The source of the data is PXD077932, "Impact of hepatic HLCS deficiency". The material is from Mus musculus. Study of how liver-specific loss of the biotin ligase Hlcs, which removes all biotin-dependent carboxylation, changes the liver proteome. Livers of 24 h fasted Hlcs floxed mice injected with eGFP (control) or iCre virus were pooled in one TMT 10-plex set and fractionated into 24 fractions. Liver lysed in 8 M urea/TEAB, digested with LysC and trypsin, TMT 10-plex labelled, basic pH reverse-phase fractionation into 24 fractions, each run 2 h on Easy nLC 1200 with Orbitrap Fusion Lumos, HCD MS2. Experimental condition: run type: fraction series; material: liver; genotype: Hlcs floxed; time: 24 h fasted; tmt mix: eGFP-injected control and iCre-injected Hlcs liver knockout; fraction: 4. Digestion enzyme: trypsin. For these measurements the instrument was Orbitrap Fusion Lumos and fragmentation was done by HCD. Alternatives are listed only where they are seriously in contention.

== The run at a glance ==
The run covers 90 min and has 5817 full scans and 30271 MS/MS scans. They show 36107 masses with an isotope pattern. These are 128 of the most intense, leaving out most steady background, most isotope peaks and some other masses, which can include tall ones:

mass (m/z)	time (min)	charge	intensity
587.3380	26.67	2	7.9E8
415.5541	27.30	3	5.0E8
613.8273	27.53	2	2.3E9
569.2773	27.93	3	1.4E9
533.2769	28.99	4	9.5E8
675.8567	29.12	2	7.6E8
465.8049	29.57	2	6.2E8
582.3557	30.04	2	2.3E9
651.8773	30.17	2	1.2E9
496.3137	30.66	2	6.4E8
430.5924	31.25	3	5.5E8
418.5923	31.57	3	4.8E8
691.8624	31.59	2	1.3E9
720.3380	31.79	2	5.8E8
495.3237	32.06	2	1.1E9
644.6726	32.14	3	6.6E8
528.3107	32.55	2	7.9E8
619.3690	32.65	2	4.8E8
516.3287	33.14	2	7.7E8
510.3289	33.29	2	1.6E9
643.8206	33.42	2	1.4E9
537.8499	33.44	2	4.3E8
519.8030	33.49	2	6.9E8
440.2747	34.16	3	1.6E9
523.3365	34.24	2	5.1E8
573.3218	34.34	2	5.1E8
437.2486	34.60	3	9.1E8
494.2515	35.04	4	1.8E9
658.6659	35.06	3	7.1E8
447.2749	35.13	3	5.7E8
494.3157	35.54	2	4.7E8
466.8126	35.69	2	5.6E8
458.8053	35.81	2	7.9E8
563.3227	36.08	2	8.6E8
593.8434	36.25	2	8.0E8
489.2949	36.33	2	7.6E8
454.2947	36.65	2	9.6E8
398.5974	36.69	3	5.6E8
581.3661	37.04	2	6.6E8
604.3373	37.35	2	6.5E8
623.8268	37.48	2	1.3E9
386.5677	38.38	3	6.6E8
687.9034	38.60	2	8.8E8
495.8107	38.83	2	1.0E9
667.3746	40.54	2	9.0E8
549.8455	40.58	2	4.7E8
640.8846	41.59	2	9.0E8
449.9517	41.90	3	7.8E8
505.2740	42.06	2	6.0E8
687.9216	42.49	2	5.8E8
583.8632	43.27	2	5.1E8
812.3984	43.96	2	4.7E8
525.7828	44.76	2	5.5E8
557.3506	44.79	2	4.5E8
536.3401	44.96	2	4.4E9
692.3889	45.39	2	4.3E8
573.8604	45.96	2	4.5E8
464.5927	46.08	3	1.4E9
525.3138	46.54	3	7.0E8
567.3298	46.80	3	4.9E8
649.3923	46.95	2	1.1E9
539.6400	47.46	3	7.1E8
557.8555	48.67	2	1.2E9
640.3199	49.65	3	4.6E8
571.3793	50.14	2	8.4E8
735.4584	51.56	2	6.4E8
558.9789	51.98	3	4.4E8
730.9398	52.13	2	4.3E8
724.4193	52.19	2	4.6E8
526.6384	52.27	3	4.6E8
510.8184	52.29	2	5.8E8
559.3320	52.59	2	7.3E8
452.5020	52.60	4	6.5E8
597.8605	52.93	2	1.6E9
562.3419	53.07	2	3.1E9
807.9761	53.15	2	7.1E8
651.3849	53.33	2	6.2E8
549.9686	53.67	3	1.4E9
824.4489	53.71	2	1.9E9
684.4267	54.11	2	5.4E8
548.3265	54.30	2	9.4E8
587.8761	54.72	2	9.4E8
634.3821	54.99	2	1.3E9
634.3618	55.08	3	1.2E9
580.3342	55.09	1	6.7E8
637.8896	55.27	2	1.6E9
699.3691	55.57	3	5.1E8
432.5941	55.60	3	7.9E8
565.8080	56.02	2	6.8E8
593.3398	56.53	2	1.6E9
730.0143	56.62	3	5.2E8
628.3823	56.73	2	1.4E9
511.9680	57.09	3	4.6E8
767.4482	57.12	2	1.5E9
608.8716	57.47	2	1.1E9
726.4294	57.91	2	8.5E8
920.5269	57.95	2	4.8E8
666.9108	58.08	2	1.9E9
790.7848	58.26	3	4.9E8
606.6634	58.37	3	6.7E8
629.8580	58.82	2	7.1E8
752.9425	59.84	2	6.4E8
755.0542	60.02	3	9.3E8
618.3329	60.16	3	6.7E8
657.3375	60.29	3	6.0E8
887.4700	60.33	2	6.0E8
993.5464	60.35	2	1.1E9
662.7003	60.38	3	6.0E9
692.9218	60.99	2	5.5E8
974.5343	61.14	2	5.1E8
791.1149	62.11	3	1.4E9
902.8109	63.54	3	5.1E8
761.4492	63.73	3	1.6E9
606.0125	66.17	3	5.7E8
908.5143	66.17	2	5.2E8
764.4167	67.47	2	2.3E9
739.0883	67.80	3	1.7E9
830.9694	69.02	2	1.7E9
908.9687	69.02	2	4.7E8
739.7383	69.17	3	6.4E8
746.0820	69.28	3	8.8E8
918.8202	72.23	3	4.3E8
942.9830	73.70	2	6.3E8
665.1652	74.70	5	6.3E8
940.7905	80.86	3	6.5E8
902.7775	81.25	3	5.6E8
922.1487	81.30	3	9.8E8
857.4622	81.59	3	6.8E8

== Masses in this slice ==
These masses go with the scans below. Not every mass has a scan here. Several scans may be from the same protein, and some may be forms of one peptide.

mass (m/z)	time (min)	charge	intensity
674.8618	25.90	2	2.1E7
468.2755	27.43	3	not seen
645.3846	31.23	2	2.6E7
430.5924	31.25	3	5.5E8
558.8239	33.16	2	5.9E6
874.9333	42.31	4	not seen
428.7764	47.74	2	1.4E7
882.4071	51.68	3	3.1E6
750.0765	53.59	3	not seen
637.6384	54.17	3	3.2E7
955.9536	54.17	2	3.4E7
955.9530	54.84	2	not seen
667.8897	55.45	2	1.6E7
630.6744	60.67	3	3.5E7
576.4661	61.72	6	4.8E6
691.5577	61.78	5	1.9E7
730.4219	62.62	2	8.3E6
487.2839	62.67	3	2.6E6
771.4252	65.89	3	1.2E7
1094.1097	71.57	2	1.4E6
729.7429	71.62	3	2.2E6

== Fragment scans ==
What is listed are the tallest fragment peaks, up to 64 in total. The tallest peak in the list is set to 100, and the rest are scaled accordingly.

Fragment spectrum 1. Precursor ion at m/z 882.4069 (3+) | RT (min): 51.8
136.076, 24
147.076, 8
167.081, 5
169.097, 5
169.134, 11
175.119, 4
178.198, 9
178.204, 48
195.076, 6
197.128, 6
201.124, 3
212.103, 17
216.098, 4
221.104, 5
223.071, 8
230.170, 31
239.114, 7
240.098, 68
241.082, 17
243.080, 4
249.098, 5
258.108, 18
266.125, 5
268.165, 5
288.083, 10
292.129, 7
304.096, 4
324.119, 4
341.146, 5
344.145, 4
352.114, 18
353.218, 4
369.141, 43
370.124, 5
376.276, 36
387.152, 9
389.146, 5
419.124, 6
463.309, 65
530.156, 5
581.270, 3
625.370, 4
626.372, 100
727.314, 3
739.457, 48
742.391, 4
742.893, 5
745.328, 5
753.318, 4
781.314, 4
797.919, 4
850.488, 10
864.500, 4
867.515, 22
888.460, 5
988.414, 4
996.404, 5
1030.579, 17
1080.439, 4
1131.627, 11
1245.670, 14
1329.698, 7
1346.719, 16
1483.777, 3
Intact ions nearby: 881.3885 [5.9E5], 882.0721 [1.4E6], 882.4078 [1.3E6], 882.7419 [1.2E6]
Candidates, best first: unknown

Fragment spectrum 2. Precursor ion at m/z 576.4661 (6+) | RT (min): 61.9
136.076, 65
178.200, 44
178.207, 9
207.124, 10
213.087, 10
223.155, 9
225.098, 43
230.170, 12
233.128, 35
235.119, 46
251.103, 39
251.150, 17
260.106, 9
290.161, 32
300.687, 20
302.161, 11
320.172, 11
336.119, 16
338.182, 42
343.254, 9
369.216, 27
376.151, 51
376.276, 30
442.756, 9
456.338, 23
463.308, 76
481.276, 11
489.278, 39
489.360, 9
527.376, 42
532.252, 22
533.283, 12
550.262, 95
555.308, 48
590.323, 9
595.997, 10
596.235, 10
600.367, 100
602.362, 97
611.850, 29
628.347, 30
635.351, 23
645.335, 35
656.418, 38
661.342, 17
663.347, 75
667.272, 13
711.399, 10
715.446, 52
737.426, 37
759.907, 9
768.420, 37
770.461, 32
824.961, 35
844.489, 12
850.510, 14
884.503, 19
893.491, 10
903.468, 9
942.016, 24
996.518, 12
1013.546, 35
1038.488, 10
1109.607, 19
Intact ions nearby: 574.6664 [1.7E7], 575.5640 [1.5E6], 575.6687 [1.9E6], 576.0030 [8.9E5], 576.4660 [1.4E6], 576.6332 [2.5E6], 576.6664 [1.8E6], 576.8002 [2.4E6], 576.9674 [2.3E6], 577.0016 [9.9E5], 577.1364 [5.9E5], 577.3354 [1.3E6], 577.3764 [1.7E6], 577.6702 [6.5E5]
Candidates, best first:
1. HSLPDLPYDYGALEPHINAQIMQLHHSK(+229.16) (99%)
Source protein: Superoxide dismutase [Mn], mitochondrial (Sod2, P09671)
Peak annotations: 136.08 imm Y | 207.12 PH-28 internal | 213.09 PD internal | 223.16 y2-18(2+) | 225.10 b2 | 230.17 intact tag | 235.12 PH internal | 251.15 HI internal | 260.11 MQ internal | 300.69 y3(2+) | 320.17 b3-18 | 336.12 DYG internal | 338.18 b3 | 369.22 y4(2+) | 376.15 PYD internal | 376.28 y1 | 463.31 y2 | 481.28 y6-17(2+) | 532.25 b5-18 | 533.28 PHINA internal | 550.26 b5 | 555.31 y7(2+) | 596.00 y13(3+) | 596.24 PYDYG internal | 600.37 y3 | 611.85 y8(2+) | 628.35 y14(3+) | 635.35 a6 | 645.34 b6-18 | 661.34 PHINAQ internal | 663.35 b6 | 667.27 PYDYGA internal | 711.40 y10(2+) | 737.43 y4 | 759.91 y11-17(2+) | 768.42 y11(2+) | 824.96 y12(2+) | 850.51 y5 | 893.49 y13(2+) | 942.02 y14(2+) | 1038.49 b9 | 1109.61 y7

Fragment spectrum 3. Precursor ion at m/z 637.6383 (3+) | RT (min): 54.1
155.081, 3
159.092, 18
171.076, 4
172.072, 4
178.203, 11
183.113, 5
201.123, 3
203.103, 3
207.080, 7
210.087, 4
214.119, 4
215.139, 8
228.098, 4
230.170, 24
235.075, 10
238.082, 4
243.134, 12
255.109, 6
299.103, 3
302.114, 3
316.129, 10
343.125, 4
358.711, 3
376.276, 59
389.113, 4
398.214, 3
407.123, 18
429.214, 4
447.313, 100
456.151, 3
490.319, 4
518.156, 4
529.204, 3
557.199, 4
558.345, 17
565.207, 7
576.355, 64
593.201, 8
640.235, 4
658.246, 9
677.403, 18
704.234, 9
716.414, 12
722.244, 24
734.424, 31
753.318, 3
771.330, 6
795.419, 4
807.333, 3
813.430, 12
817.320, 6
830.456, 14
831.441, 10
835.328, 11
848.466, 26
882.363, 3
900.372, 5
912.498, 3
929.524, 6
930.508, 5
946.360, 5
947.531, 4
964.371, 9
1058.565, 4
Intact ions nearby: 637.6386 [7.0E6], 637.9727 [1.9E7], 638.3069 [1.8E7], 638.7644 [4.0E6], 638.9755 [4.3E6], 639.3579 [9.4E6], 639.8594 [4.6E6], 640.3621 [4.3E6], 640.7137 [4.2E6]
Candidates, best first:
1. M(+15.99)SGDWELEVNGTEAK(+229.16) (99%)
Source protein: Complement component 1 Q subcomponent-binding protein, mitochondrial (C1qbp, O35658)
Peak annotations: 159.09 imm W | 171.08 b2-64 | 172.07 NG internal | 207.08 a2 | 214.12 VN internal | 215.14 EL-28 internal | 228.10 b3-64 | 230.17 intact tag | 235.08 b2 | 243.13 EL internal | 302.11 DW internal | 316.13 WE internal | 343.13 b4-64 | 358.71 y5-18(2+) | 376.28 y1 | 389.11 b4-18 | 407.12 b4 | 429.21 WEL internal | 447.31 y2 | 529.20 b5-64 | 558.35 y3-18 | 565.21 a5 | 576.36 y3 | 593.20 b5 | 658.25 b6-64 | 677.40 y4 | 704.23 b6-18 | 716.41 y5-18 | 722.24 b6 | 734.42 y5 | 771.33 b7-64 | 807.33 a7 | 817.32 b7-18 | 830.46 y6-18 | 831.44 y6-17 | 835.33 b7 | 848.47 y6 | 900.37 b8-64 | 929.52 y7-18 | 930.51 y7-17 | 946.36 b8-18 | 947.53 y7 | 964.37 b8 | 1058.57 y8-18

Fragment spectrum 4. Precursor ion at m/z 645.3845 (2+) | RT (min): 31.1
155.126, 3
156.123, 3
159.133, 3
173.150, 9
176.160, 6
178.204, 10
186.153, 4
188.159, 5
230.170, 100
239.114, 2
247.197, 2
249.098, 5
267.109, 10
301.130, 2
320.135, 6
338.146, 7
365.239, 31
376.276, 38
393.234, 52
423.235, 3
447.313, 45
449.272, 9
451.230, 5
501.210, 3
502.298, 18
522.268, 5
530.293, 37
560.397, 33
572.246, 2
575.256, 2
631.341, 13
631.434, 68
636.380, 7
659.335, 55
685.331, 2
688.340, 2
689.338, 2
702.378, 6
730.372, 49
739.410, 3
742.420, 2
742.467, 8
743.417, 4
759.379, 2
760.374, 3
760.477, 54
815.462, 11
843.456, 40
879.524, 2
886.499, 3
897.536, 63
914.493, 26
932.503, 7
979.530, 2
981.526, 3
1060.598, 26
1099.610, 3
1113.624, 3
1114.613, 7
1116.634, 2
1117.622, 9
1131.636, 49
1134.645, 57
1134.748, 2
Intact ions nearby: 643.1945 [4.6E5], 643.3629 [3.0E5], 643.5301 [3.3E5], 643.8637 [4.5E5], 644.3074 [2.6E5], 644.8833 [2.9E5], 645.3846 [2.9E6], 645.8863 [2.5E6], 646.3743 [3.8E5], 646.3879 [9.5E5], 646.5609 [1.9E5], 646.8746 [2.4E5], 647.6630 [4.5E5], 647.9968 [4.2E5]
Candidates, best first:
1. (+229.16)-YHEALAK(+229.16) (99%)
Source protein: Superoxide dismutase [Mn], mitochondrial (Sod2, P09671)
Peak annotations: 230.17 intact tag | 239.11 HE-28 internal | 249.10 HE-18 internal | 267.11 HE internal | 320.14 HEA-18 internal | 338.15 HEA internal | 365.24 a1 | 376.28 y1 | 393.23 b1 | 447.31 y2 | 449.27 y6(2+) | 451.23 HEAL internal | 502.30 a2 | 530.29 b2 | 560.40 y3 | 631.34 a3 | 631.43 y4 | 636.38 p-18(2+) | 659.34 b3 | 702.38 a4 | 730.37 b4 | 742.47 y5-18 | 760.48 y5 | 815.46 a5 | 843.46 b5 | 879.52 y6-18 | 886.50 a6 | 897.54 y6 | 914.49 b6

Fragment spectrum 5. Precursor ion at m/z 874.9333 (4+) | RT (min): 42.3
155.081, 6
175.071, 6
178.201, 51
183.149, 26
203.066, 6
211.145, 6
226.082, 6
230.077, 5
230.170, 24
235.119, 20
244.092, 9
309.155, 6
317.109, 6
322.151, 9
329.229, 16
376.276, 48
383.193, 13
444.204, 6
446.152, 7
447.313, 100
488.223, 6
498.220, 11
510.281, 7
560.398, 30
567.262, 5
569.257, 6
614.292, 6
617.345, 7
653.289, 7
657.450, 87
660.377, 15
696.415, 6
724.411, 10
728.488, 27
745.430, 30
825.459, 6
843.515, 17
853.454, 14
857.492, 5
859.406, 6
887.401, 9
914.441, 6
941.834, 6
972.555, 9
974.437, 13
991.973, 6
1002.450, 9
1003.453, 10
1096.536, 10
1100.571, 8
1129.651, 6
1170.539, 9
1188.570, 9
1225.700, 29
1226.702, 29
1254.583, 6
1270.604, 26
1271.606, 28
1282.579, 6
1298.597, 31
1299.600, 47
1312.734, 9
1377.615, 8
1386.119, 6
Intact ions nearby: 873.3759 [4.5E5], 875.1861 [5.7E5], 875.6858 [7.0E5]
Candidates, best first:
1. SDNEETLGRPAQPPNAGESPHSPGVEDAPIAK(+229.16) (90%)
Source protein: LIM domain and actin-binding protein 1 (Lima1, Q9ERG0)
Peak annotations: 155.08 PG internal | 175.07 a2 | 183.15 PI-28 internal | 203.07 b2 | 211.15 PI internal | 226.08 NE-18 internal | 230.08 DN internal | 230.17 intact tag | 235.12 PH internal | 244.09 NE internal | 309.16 PPN internal | 317.11 b3 | 322.15 SPH internal | 329.23 y4(2+) | 376.28 y1 | 383.19 PGVE internal | 446.15 b4 | 447.31 y2 | 498.22 PGVED internal | 560.40 y3 | 569.26 PGVEDA internal | 657.45 y4 | 728.49 y5 | 843.52 y6 | 972.56 y7 | 1002.45 b9 | 1003.45 b9 isotope | 1170.54 b11 | 1225.70 y10 | 1226.70 y10 isotope | 1254.58 b25-17(2+) | 1270.60 a12 | 1271.61 a12 isotope | 1298.60 b12 | 1299.60 b12 isotope | 1312.73 y11

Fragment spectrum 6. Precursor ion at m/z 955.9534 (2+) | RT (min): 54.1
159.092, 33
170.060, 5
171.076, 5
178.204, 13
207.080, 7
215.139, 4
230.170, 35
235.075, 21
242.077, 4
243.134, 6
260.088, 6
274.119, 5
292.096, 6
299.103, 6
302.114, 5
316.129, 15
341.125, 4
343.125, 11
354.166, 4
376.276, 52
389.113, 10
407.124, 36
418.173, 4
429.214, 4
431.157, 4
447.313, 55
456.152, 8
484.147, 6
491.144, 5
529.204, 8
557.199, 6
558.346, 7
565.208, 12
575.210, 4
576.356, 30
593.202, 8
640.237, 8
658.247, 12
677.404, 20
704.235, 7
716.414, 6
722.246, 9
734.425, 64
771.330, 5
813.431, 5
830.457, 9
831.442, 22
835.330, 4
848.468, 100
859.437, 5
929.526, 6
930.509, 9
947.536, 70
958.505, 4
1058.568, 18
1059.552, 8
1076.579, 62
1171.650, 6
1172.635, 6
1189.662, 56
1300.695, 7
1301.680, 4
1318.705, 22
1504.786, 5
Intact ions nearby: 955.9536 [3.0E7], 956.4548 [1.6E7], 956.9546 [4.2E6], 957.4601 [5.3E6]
The same neutral mass as scan 3, at another charge and at about the same time. The peaks in common include scan 3's b7, y1, y2, y3, y4, y5, y6 and y7.
Candidates, best first:
1. M(+15.99)SGDWELEVNGTEAK(+229.16) (99%)
Source protein: Complement component 1 Q subcomponent-binding protein, mitochondrial (C1qbp, O35658)
Peak annotations: 159.09 imm W | 171.08 b2-64 | 207.08 a2 | 215.14 EL-28 internal | 230.17 intact tag | 235.08 b2 | 242.08 SGD-18 internal | 243.13 EL internal | 260.09 SGD internal | 274.12 DW-28 internal | 292.10 b3 | 302.11 DW internal | 316.13 WE internal | 343.13 b4-64 | 376.28 y1 | 389.11 b4-18 | 407.12 b4 | 429.21 WEL internal | 431.16 DWE internal | 447.31 y2 | 529.20 b5-64 | 558.35 y3-18 | 565.21 a5 | 576.36 y3 | 593.20 b5 | 658.25 b6-64 | 677.40 y4 | 704.24 b6-18 | 716.41 y5-18 | 722.25 b6 | 734.43 y5 | 771.33 b7-64 | 830.46 y6-18 | 831.44 y6-17 | 835.33 b7 | 848.47 y6 | 929.53 y7-18 | 930.51 y7-17 | 947.54 y7 | 1058.57 y8-18 | 1059.55 y8-17 | 1076.58 y8 | 1171.65 y9-18 | 1172.64 y9-17 | 1189.66 y9 | 1300.70 y10-18 | 1301.68 y10-17 | 1318.71 y10 | 1504.79 y11

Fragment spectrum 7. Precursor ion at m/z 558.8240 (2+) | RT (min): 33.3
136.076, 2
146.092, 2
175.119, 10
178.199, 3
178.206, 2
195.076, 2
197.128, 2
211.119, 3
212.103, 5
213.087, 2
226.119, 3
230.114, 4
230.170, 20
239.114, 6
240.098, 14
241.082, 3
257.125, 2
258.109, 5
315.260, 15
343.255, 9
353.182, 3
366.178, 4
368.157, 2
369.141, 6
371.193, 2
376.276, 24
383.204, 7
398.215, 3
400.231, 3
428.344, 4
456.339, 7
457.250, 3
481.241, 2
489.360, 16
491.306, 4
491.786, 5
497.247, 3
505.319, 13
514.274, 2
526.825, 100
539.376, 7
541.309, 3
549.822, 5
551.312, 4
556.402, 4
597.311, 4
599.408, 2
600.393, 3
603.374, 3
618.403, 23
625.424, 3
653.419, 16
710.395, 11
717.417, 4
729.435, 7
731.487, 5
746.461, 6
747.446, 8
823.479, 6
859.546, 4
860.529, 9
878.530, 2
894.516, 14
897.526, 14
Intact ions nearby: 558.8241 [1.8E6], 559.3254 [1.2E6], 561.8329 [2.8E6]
Candidates, best first:
1. (+229.16)-ILM(+15.99)NPQR (90%)
Source protein: Elongation factor G, mitochondrial (Gfm1, Q8K0D5)
Peak annotations: 175.12 y1 | 230.17 intact tag | 315.26 a1 | 343.26 b1 | 383.20 y3-17 | 400.23 y3 | 428.34 a2 | 456.34 b2 | 497.25 y4-17 | 514.27 y4 | 526.83 p-64(2+) | 539.38 b3-64 | 549.82 p-18(2+) | 597.31 y5-64 | 603.37 b3 | 653.42 b4-64 | 710.40 y6-64 | 717.42 b4 | 878.53 b6-64

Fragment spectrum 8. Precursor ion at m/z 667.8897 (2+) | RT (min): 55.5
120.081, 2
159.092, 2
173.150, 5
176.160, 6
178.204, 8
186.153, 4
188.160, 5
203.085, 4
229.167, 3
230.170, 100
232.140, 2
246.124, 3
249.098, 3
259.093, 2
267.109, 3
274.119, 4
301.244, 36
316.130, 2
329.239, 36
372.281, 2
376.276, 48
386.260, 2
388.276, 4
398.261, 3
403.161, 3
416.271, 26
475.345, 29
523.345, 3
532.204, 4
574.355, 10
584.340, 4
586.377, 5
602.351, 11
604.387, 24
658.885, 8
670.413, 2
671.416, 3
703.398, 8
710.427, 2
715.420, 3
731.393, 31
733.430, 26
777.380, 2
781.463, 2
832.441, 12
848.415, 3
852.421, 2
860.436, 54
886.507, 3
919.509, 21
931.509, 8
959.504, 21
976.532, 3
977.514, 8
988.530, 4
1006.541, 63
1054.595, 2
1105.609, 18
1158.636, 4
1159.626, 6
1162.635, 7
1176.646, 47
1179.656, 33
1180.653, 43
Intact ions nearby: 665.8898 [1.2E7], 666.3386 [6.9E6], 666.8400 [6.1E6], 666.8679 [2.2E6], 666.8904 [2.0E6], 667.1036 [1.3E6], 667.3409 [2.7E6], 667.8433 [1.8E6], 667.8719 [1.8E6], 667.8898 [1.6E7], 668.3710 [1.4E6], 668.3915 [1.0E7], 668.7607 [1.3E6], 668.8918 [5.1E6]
Candidates, best first:
1. (+229.16)-VSWEEVK(+229.16) (99%)
Source protein: Histidine--tRNA ligase, cytoplasmic (Hars1, Q61035)
Peak annotations: 159.09 imm W | 230.17 intact tag | 246.12 SW-28 internal | 259.09 EE internal | 274.12 SW internal | 301.24 a1 | 316.13 WE internal | 329.24 b1 | 376.28 y1 | 388.28 a2 | 398.26 b2-18 | 403.16 SWE internal | 416.27 b2 | 475.35 y2 | 532.20 SWEE internal | 574.36 a3 | 584.34 b3-18 | 586.38 y3-18 | 602.35 b3 | 604.39 y3 | 658.89 p-18(2+) | 703.40 a4 | 715.42 y4-18 | 731.39 b4 | 733.43 y4 | 832.44 a5 | 860.44 b5 | 919.51 y5 | 931.51 a6 | 959.50 b6 | 988.53 y6-18 | 1006.54 y6

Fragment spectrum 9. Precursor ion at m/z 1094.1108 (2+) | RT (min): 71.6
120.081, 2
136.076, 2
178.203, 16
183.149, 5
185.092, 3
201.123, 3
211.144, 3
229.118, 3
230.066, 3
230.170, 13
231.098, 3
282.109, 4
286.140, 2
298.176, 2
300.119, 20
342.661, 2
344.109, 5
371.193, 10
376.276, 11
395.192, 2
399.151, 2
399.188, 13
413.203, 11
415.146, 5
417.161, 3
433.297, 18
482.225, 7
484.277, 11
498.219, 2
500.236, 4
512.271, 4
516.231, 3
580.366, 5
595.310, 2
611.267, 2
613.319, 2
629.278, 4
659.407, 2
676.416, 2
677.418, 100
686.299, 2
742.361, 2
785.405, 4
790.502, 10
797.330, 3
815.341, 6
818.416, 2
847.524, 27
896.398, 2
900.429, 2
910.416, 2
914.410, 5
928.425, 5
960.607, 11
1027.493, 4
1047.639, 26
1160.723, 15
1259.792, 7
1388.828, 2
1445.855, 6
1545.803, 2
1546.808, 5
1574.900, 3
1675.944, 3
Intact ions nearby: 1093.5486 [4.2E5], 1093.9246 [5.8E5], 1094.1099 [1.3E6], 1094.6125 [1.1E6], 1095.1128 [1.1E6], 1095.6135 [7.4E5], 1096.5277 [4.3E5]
Candidates, best first:
1. LPSDVTEGEVISLGLPFGK(+229.16) (99%)
Source protein: Polypyrimidine tract-binding protein 1 (Ptbp1, P17225)
Peak annotations: 120.08 imm F | 183.15 a2 | 185.09 PS internal | 201.12 VT internal | 211.14 b2 | 229.12 EV internal | 230.17 intact tag | 231.10 TE internal | 282.11 PSD-18 internal | 286.14 GEV internal | 298.18 b3 | 300.12 PSD internal | 376.28 y1 | 395.19 b4-18 | 399.19 PSDV internal | 413.20 b4 | 417.16 TEGE internal | 433.30 y2 | 484.28 a5 | 500.24 PSDVT internal | 512.27 b5 | 580.37 y3 | 595.31 b6-18 | 613.32 b6 | 629.28 PSDVTE internal | 659.41 y4-18 | 677.42 y4 | 742.36 b7 | 790.50 y5 | 847.52 y6 | 900.43 a9 | 910.42 b9-18 | 928.43 b9 | 960.61 y7 | 1027.49 b10 | 1047.64 y8 | 1160.72 y9 | 1259.79 y10 | 1388.83 y11 | 1445.86 y12 | 1574.90 y13 | 1675.94 y14

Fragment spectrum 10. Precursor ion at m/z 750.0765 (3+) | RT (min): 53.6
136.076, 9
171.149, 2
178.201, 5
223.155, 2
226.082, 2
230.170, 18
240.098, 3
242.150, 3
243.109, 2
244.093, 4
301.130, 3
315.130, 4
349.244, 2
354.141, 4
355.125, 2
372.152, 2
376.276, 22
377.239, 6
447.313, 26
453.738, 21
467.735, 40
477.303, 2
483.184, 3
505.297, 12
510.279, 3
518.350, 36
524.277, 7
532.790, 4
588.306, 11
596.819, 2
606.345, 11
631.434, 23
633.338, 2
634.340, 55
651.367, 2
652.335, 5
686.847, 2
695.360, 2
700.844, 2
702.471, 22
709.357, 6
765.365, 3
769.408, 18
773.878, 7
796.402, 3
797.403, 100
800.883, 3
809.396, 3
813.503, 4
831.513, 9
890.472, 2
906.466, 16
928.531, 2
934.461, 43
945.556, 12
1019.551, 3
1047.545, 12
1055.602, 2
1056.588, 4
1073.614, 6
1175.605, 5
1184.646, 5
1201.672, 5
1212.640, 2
Candidates, best first:
1. (+229.16)-FQEYHIQQNEALAAK(+229.16) (99%)
Source protein: Mitochondrial import inner membrane translocase subunit Tim9 (Timm9, Q9WV98)
Peak annotations: 136.08 imm Y | 226.08 NE-18 internal | 230.17 intact tag | 242.15 IQ internal | 243.11 QN internal | 244.09 NE internal | 301.13 YH internal | 315.13 NEA internal | 349.24 a1 | 354.14 QNE-18 internal | 372.15 QNE internal | 376.28 y1 | 377.24 b1 | 447.31 y2 | 467.74 b5(2+) | 477.30 a2 | 505.30 b2 | 518.35 y3 | 524.28 b6(2+) | 588.31 b7(2+) | 606.35 a3 | 631.43 y4 | 634.34 b3 | 652.34 b8(2+) | 700.84 b9-17(2+) | 702.47 y5 | 709.36 b9(2+) | 765.37 b10-17(2+) | 769.41 a4 | 773.88 b10(2+) | 797.40 b4 | 800.88 b11-17(2+) | 809.40 b11(2+) | 813.50 y6-18 | 831.51 y6 | 906.47 a5 | 928.53 y7-17 | 934.46 b5 | 945.56 y7 | 1019.55 a6 | 1047.55 b6 | 1055.60 y8-18 | 1056.59 y8-17 | 1073.61 y8 | 1175.61 b7 | 1184.65 y9-17 | 1201.67 y9

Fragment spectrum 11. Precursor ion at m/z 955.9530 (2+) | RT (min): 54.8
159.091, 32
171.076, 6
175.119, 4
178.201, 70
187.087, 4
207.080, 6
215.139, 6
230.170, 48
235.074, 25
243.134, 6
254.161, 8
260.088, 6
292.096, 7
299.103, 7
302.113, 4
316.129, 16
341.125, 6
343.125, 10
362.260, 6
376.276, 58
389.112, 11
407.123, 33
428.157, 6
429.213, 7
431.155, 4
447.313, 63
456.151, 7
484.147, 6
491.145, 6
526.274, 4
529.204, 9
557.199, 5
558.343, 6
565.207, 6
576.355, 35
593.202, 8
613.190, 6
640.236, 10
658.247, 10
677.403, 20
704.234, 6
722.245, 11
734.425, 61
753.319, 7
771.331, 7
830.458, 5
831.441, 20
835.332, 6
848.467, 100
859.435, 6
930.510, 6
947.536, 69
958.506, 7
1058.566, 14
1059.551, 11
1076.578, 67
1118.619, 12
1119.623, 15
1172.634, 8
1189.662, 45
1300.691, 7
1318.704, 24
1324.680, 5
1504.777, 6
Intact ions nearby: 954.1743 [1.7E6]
Same precursor as scan 6. Recurring here: scan 6's y4, y5, y6, y7, y8, y9, y10 and y11.
Candidates, best first:
1. M(+15.99)SGDWELEVNGTEAK(+229.16) (99%)
Source protein: Complement component 1 Q subcomponent-binding protein, mitochondrial (C1qbp, O35658)
Peak annotations: 159.09 imm W | 171.08 b2-64 | 207.08 a2 | 215.14 EL-28 internal | 230.17 intact tag | 235.07 b2 | 243.13 EL internal | 260.09 SGD internal | 292.10 b3 | 302.11 DW internal | 316.13 WE internal | 343.13 b4-64 | 376.28 y1 | 389.11 b4-18 | 407.12 b4 | 429.21 WEL internal | 431.16 DWE internal | 447.31 y2 | 529.20 b5-64 | 558.34 y3-18 | 565.21 a5 | 576.36 y3 | 593.20 b5 | 658.25 b6-64 | 677.40 y4 | 704.23 b6-18 | 722.25 b6 | 734.43 y5 | 771.33 b7-64 | 830.46 y6-18 | 831.44 y6-17 | 835.33 b7 | 848.47 y6 | 930.51 y7-17 | 947.54 y7 | 1058.57 y8-18 | 1059.55 y8-17 | 1076.58 y8 | 1172.63 y9-17 | 1189.66 y9 | 1300.69 y10-18 | 1318.70 y10 | 1504.78 y11

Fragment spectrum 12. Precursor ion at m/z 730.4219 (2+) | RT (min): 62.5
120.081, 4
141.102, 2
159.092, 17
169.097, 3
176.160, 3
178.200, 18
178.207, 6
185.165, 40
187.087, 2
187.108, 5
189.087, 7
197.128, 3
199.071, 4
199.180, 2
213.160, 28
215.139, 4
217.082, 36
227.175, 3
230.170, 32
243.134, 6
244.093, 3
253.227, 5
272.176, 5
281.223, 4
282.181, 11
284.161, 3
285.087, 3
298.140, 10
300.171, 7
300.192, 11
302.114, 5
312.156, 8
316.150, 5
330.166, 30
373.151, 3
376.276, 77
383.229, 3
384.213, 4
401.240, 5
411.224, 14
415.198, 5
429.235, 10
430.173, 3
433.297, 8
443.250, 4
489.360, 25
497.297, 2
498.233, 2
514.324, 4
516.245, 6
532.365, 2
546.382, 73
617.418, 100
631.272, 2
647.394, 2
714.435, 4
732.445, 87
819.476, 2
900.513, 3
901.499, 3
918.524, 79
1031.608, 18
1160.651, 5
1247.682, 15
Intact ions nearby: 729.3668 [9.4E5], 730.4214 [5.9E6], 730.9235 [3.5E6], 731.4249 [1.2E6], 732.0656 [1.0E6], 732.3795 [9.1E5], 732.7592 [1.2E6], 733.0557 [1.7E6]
Candidates, best first:
1. LVSELWDAGIK(+229.16) (99%)
Source protein: Histidine--tRNA ligase, cytoplasmic (Hars1, Q61035)
Peak annotations: 159.09 imm W | 169.10 VS-18 internal | 185.17 a2 | 187.11 VS internal | 189.09 SE-28 internal | 199.07 SE-18 internal | 213.16 b2 | 215.14 EL-28 internal | 217.08 SE internal | 230.17 intact tag | 243.13 EL internal | 244.09 DAG internal | 272.18 LW-28 internal | 282.18 b3-18 | 298.14 VSE-18 internal | 300.17 LW internal | 300.19 b3 | 302.11 WD internal | 312.16 SEL-18 internal | 316.15 VSE internal | 330.17 SEL internal | 373.15 WDA internal | 376.28 y1 | 401.24 a4 | 411.22 b4-18 | 415.20 LWD internal | 429.24 b4 | 430.17 WDAG internal | 489.36 y2 | 516.25 SELW internal | 546.38 y3 | 617.42 y4 | 714.44 y5-18 | 732.45 y5 | 900.51 y6-18 | 901.50 y6-17 | 918.52 y6 | 1031.61 y7 | 1160.65 y8 | 1247.68 y9

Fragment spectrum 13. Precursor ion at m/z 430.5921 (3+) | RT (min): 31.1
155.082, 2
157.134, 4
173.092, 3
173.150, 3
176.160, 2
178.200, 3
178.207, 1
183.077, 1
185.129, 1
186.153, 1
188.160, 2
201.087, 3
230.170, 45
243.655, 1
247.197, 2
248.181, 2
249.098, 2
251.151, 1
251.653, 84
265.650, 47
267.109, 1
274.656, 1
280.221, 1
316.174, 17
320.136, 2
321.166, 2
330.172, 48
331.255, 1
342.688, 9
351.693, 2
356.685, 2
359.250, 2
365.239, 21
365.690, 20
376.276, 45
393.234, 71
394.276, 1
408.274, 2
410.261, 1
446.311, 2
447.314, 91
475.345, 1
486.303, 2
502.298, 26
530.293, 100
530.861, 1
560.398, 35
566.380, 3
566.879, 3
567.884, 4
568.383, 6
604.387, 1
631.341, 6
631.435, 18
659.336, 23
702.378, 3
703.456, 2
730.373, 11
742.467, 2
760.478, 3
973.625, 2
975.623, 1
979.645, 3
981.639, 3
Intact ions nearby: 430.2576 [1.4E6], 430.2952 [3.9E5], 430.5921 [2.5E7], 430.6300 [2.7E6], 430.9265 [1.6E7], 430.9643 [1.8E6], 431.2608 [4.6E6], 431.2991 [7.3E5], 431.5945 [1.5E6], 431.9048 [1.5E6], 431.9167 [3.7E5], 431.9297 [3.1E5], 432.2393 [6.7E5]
Same neutral mass as scan 4, at another charge and at about the same time. Recurring here: that scan's b2, b3, b4, y1, y2, y3, y4 and y5.
Candidates, best first:
1. (+229.16)-YHEALAK(+229.16) (99%)
Source protein: Superoxide dismutase [Mn], mitochondrial (Sod2, P09671)
Peak annotations: 157.13 AL-28 internal | 173.09 EA-28 internal | 183.08 EA-18 internal | 185.13 AL internal | 201.09 EA internal | 230.17 intact tag | 249.10 HE-18 internal | 265.65 b2(2+) | 267.11 HE internal | 321.17 b3-18(2+) | 330.17 b3(2+) | 356.69 b4-18(2+) | 359.25 y1-17 | 365.24 a1 | 365.69 b4(2+) | 376.28 y1 | 393.23 b1 | 447.31 y2 | 502.30 a2 | 530.29 b2 | 560.40 y3 | 631.34 a3 | 631.44 y4 | 659.34 b3 | 702.38 a4 | 730.37 b4 | 742.47 y5-18 | 760.48 y5

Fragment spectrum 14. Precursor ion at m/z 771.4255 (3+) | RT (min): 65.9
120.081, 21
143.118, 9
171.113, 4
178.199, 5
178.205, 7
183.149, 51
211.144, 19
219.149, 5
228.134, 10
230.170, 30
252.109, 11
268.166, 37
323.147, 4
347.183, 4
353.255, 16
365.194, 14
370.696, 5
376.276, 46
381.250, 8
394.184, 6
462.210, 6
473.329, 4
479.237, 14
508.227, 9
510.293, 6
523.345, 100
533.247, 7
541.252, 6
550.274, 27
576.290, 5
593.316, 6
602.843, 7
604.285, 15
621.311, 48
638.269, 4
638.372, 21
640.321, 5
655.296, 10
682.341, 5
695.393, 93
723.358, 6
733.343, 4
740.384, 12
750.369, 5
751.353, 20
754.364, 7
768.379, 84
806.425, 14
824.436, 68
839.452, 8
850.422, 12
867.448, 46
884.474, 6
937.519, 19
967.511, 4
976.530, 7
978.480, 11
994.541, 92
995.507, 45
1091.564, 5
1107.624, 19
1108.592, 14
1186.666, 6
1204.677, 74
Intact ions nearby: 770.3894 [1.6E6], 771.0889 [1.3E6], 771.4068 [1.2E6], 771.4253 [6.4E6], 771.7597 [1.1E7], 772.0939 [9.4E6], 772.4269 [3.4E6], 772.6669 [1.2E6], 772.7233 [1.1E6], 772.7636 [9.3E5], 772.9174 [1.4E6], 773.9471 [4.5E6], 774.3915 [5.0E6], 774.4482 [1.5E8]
Candidates, best first:
1. LNHNAAFVQIPIGLEGDFK(+229.16) (98%)
Source protein: Elongation factor G, mitochondrial (Gfm1, Q8K0D5)
Peak annotations: 120.08 imm F | 143.12 IG-28 internal | 171.11 IG internal | 183.15 IP-28 internal | 211.14 IP internal | 228.13 b2 | 230.17 intact tag | 252.11 NH internal | 268.17 PIG internal | 323.15 HNA internal | 347.18 b3-18 | 365.19 b3 | 376.28 y1 | 381.25 IPIG internal | 394.18 HNAA internal | 462.21 b4-17 | 479.24 b4 | 510.29 PIGLE internal | 523.35 y2 | 533.25 b5-17 | 550.27 b5 | 593.32 a6 | 602.84 y9(2+) | 604.29 b6-17 | 621.31 b6 | 638.37 y3 | 695.39 y4 | 740.38 a7 | 750.37 b7-18 | 751.35 b7-17 | 768.38 b7 | 806.43 y5-18 | 824.44 y5 | 839.45 a8 | 850.42 b8-17 | 867.45 b8 | 937.52 y6 | 967.51 a9 | 976.53 y7-18 | 978.48 b9-17 | 994.54 y7 | 995.51 b9 | 1091.56 b10-17 | 1107.62 y8 | 1108.59 b10 | 1186.67 y9-18 | 1204.68 y9

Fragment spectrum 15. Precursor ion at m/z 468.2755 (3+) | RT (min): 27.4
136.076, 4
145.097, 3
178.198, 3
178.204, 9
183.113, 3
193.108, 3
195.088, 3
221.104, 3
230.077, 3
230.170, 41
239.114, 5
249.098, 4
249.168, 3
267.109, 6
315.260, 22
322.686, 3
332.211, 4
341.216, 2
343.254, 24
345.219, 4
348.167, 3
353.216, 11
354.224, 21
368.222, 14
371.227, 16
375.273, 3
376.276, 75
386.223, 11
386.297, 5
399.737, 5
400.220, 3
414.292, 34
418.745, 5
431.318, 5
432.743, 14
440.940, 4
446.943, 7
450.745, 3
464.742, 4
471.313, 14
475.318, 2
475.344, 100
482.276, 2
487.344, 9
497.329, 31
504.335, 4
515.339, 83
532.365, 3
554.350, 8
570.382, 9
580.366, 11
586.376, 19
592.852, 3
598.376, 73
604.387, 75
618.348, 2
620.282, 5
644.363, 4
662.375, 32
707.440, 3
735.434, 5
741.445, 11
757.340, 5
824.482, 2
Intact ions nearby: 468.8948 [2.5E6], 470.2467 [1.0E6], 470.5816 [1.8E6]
Candidates, best first:
1. (+229.16)-IATM(+15.99)HEVK(+229.16) (99%)
Source protein: Elongation factor G, mitochondrial (Gfm1, Q8K0D5)
Peak annotations: 230.17 intact tag | 239.11 HE-28 internal | 249.10 HE-18 internal | 267.11 HE internal | 315.26 a1 | 343.25 b1 | 371.23 y4(2+) | 376.28 y1 | 386.30 a2 | 400.22 b5(2+) | 414.29 b2 | 446.94 p-64(3+) | 464.74 b6(2+) | 475.34 y2 | 487.34 a3 | 497.33 b3-18 | 515.34 b3 | 586.38 y3-18 | 598.38 b4-64 | 604.39 y3 | 644.36 b4-18 | 662.38 b4 | 735.43 b5-64 | 741.45 y4 | 824.48 y5-64

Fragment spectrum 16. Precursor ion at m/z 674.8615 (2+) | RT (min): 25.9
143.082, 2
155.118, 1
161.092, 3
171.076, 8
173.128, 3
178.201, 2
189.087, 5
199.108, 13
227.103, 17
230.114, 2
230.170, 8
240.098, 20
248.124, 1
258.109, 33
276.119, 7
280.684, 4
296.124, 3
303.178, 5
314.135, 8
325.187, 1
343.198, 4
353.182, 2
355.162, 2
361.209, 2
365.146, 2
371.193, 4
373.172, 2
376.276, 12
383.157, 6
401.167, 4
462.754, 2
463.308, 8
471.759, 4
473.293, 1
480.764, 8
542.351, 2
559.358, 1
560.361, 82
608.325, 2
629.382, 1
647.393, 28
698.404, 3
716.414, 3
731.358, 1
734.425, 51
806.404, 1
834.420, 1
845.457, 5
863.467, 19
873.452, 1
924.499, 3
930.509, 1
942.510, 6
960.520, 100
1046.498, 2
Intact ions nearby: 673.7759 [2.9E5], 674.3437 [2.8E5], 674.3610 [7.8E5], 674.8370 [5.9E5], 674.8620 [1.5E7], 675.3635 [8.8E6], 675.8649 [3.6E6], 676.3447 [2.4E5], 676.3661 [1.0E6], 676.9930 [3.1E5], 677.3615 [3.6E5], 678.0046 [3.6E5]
Candidates, best first:
1. TSSLPESSPSK(+229.16) (99%)
Source protein: LIM domain and actin-binding protein 1 (Lima1, Q9ERG0)
Peak annotations: 161.09 a2 | 171.08 b2-18 | 189.09 b2 | 199.11 PE-28 internal | 227.10 PE internal | 230.17 intact tag | 248.12 a3 | 258.11 b3-18 | 276.12 b3 | 296.12 PES-18 internal | 314.14 PES internal | 371.19 b4-18 | 376.28 y1 | 401.17 PESS internal | 463.31 y2 | 471.76 y7-18(2+) | 480.76 y7(2+) | 542.35 y3-18 | 560.36 y3 | 629.38 y4-18 | 647.39 y4 | 716.41 y5-18 | 734.43 y5 | 845.46 y6-18 | 863.47 y6 | 942.51 y7-18 | 960.52 y7

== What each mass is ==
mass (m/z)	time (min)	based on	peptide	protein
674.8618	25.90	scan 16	TSSLPESSPSK(+229.16)	Lima1
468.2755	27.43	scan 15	(+229.16)-IATM(+15.99)HEVK(+229.16)	Gfm1
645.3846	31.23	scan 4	(+229.16)-YHEALAK(+229.16)	Sod2
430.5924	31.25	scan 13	(+229.16)-YHEALAK(+229.16)	Sod2
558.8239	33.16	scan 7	(+229.16)-ILM(+15.99)NPQR	Gfm1
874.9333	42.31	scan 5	SDNEETLGRPAQPPNAGESPHSPGVEDAPIAK(+229.16)	Lima1
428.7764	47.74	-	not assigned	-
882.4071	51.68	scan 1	not assigned	-
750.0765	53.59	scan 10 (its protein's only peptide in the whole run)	(+229.16)-FQEYHIQQNEALAAK(+229.16)	Timm9 (rests on one peptide)
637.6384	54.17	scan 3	M(+15.99)SGDWELEVNGTEAK(+229.16)	C1qbp
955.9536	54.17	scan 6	M(+15.99)SGDWELEVNGTEAK(+229.16)	C1qbp
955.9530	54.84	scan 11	M(+15.99)SGDWELEVNGTEAK(+229.16)	C1qbp
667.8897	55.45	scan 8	(+229.16)-VSWEEVK(+229.16)	Hars1
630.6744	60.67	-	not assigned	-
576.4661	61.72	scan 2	HSLPDLPYDYGALEPHINAQIMQLHHSK(+229.16)	Sod2
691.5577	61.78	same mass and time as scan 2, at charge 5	HSLPDLPYDYGALEPHINAQIMQLHHSK(+229.16)	Sod2
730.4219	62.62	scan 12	LVSELWDAGIK(+229.16)	Hars1
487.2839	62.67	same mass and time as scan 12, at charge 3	LVSELWDAGIK(+229.16)	Hars1
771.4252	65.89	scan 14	LNHNAAFVQIPIGLEGDFK(+229.16)	Gfm1
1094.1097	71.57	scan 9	LPSDVTEGEVISLGLPFGK(+229.16)	Ptbp1
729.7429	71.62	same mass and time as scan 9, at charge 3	LPSDVTEGEVISLGLPFGK(+229.16)	Ptbp1

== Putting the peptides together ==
- Scans 2, 4 and 13: 2 peptides of Superoxide dismutase [Mn], mitochondrial (Sod2, P09671). These scans cover residues 26-53 and 69-75 of its 222 residues.
- Scans 5 and 16: 2 peptides of LIM domain and actin-binding protein 1 (Lima1, Q9ERG0). These scans cover residues 365-375 and 467-498 of its 753 residues.
- Scans 7, 14 and 15: 3 peptides of Elongation factor G, mitochondrial (Gfm1, Q8K0D5). These scans cover residues 74-81, 195-213 and 341-347 of its 751 residues.
- Scans 8 and 12: 2 peptides of Histidine--tRNA ligase, cytoplasmic (Hars1, Q61035). These scans cover residues 244-250 and 427-437 of its 509 residues.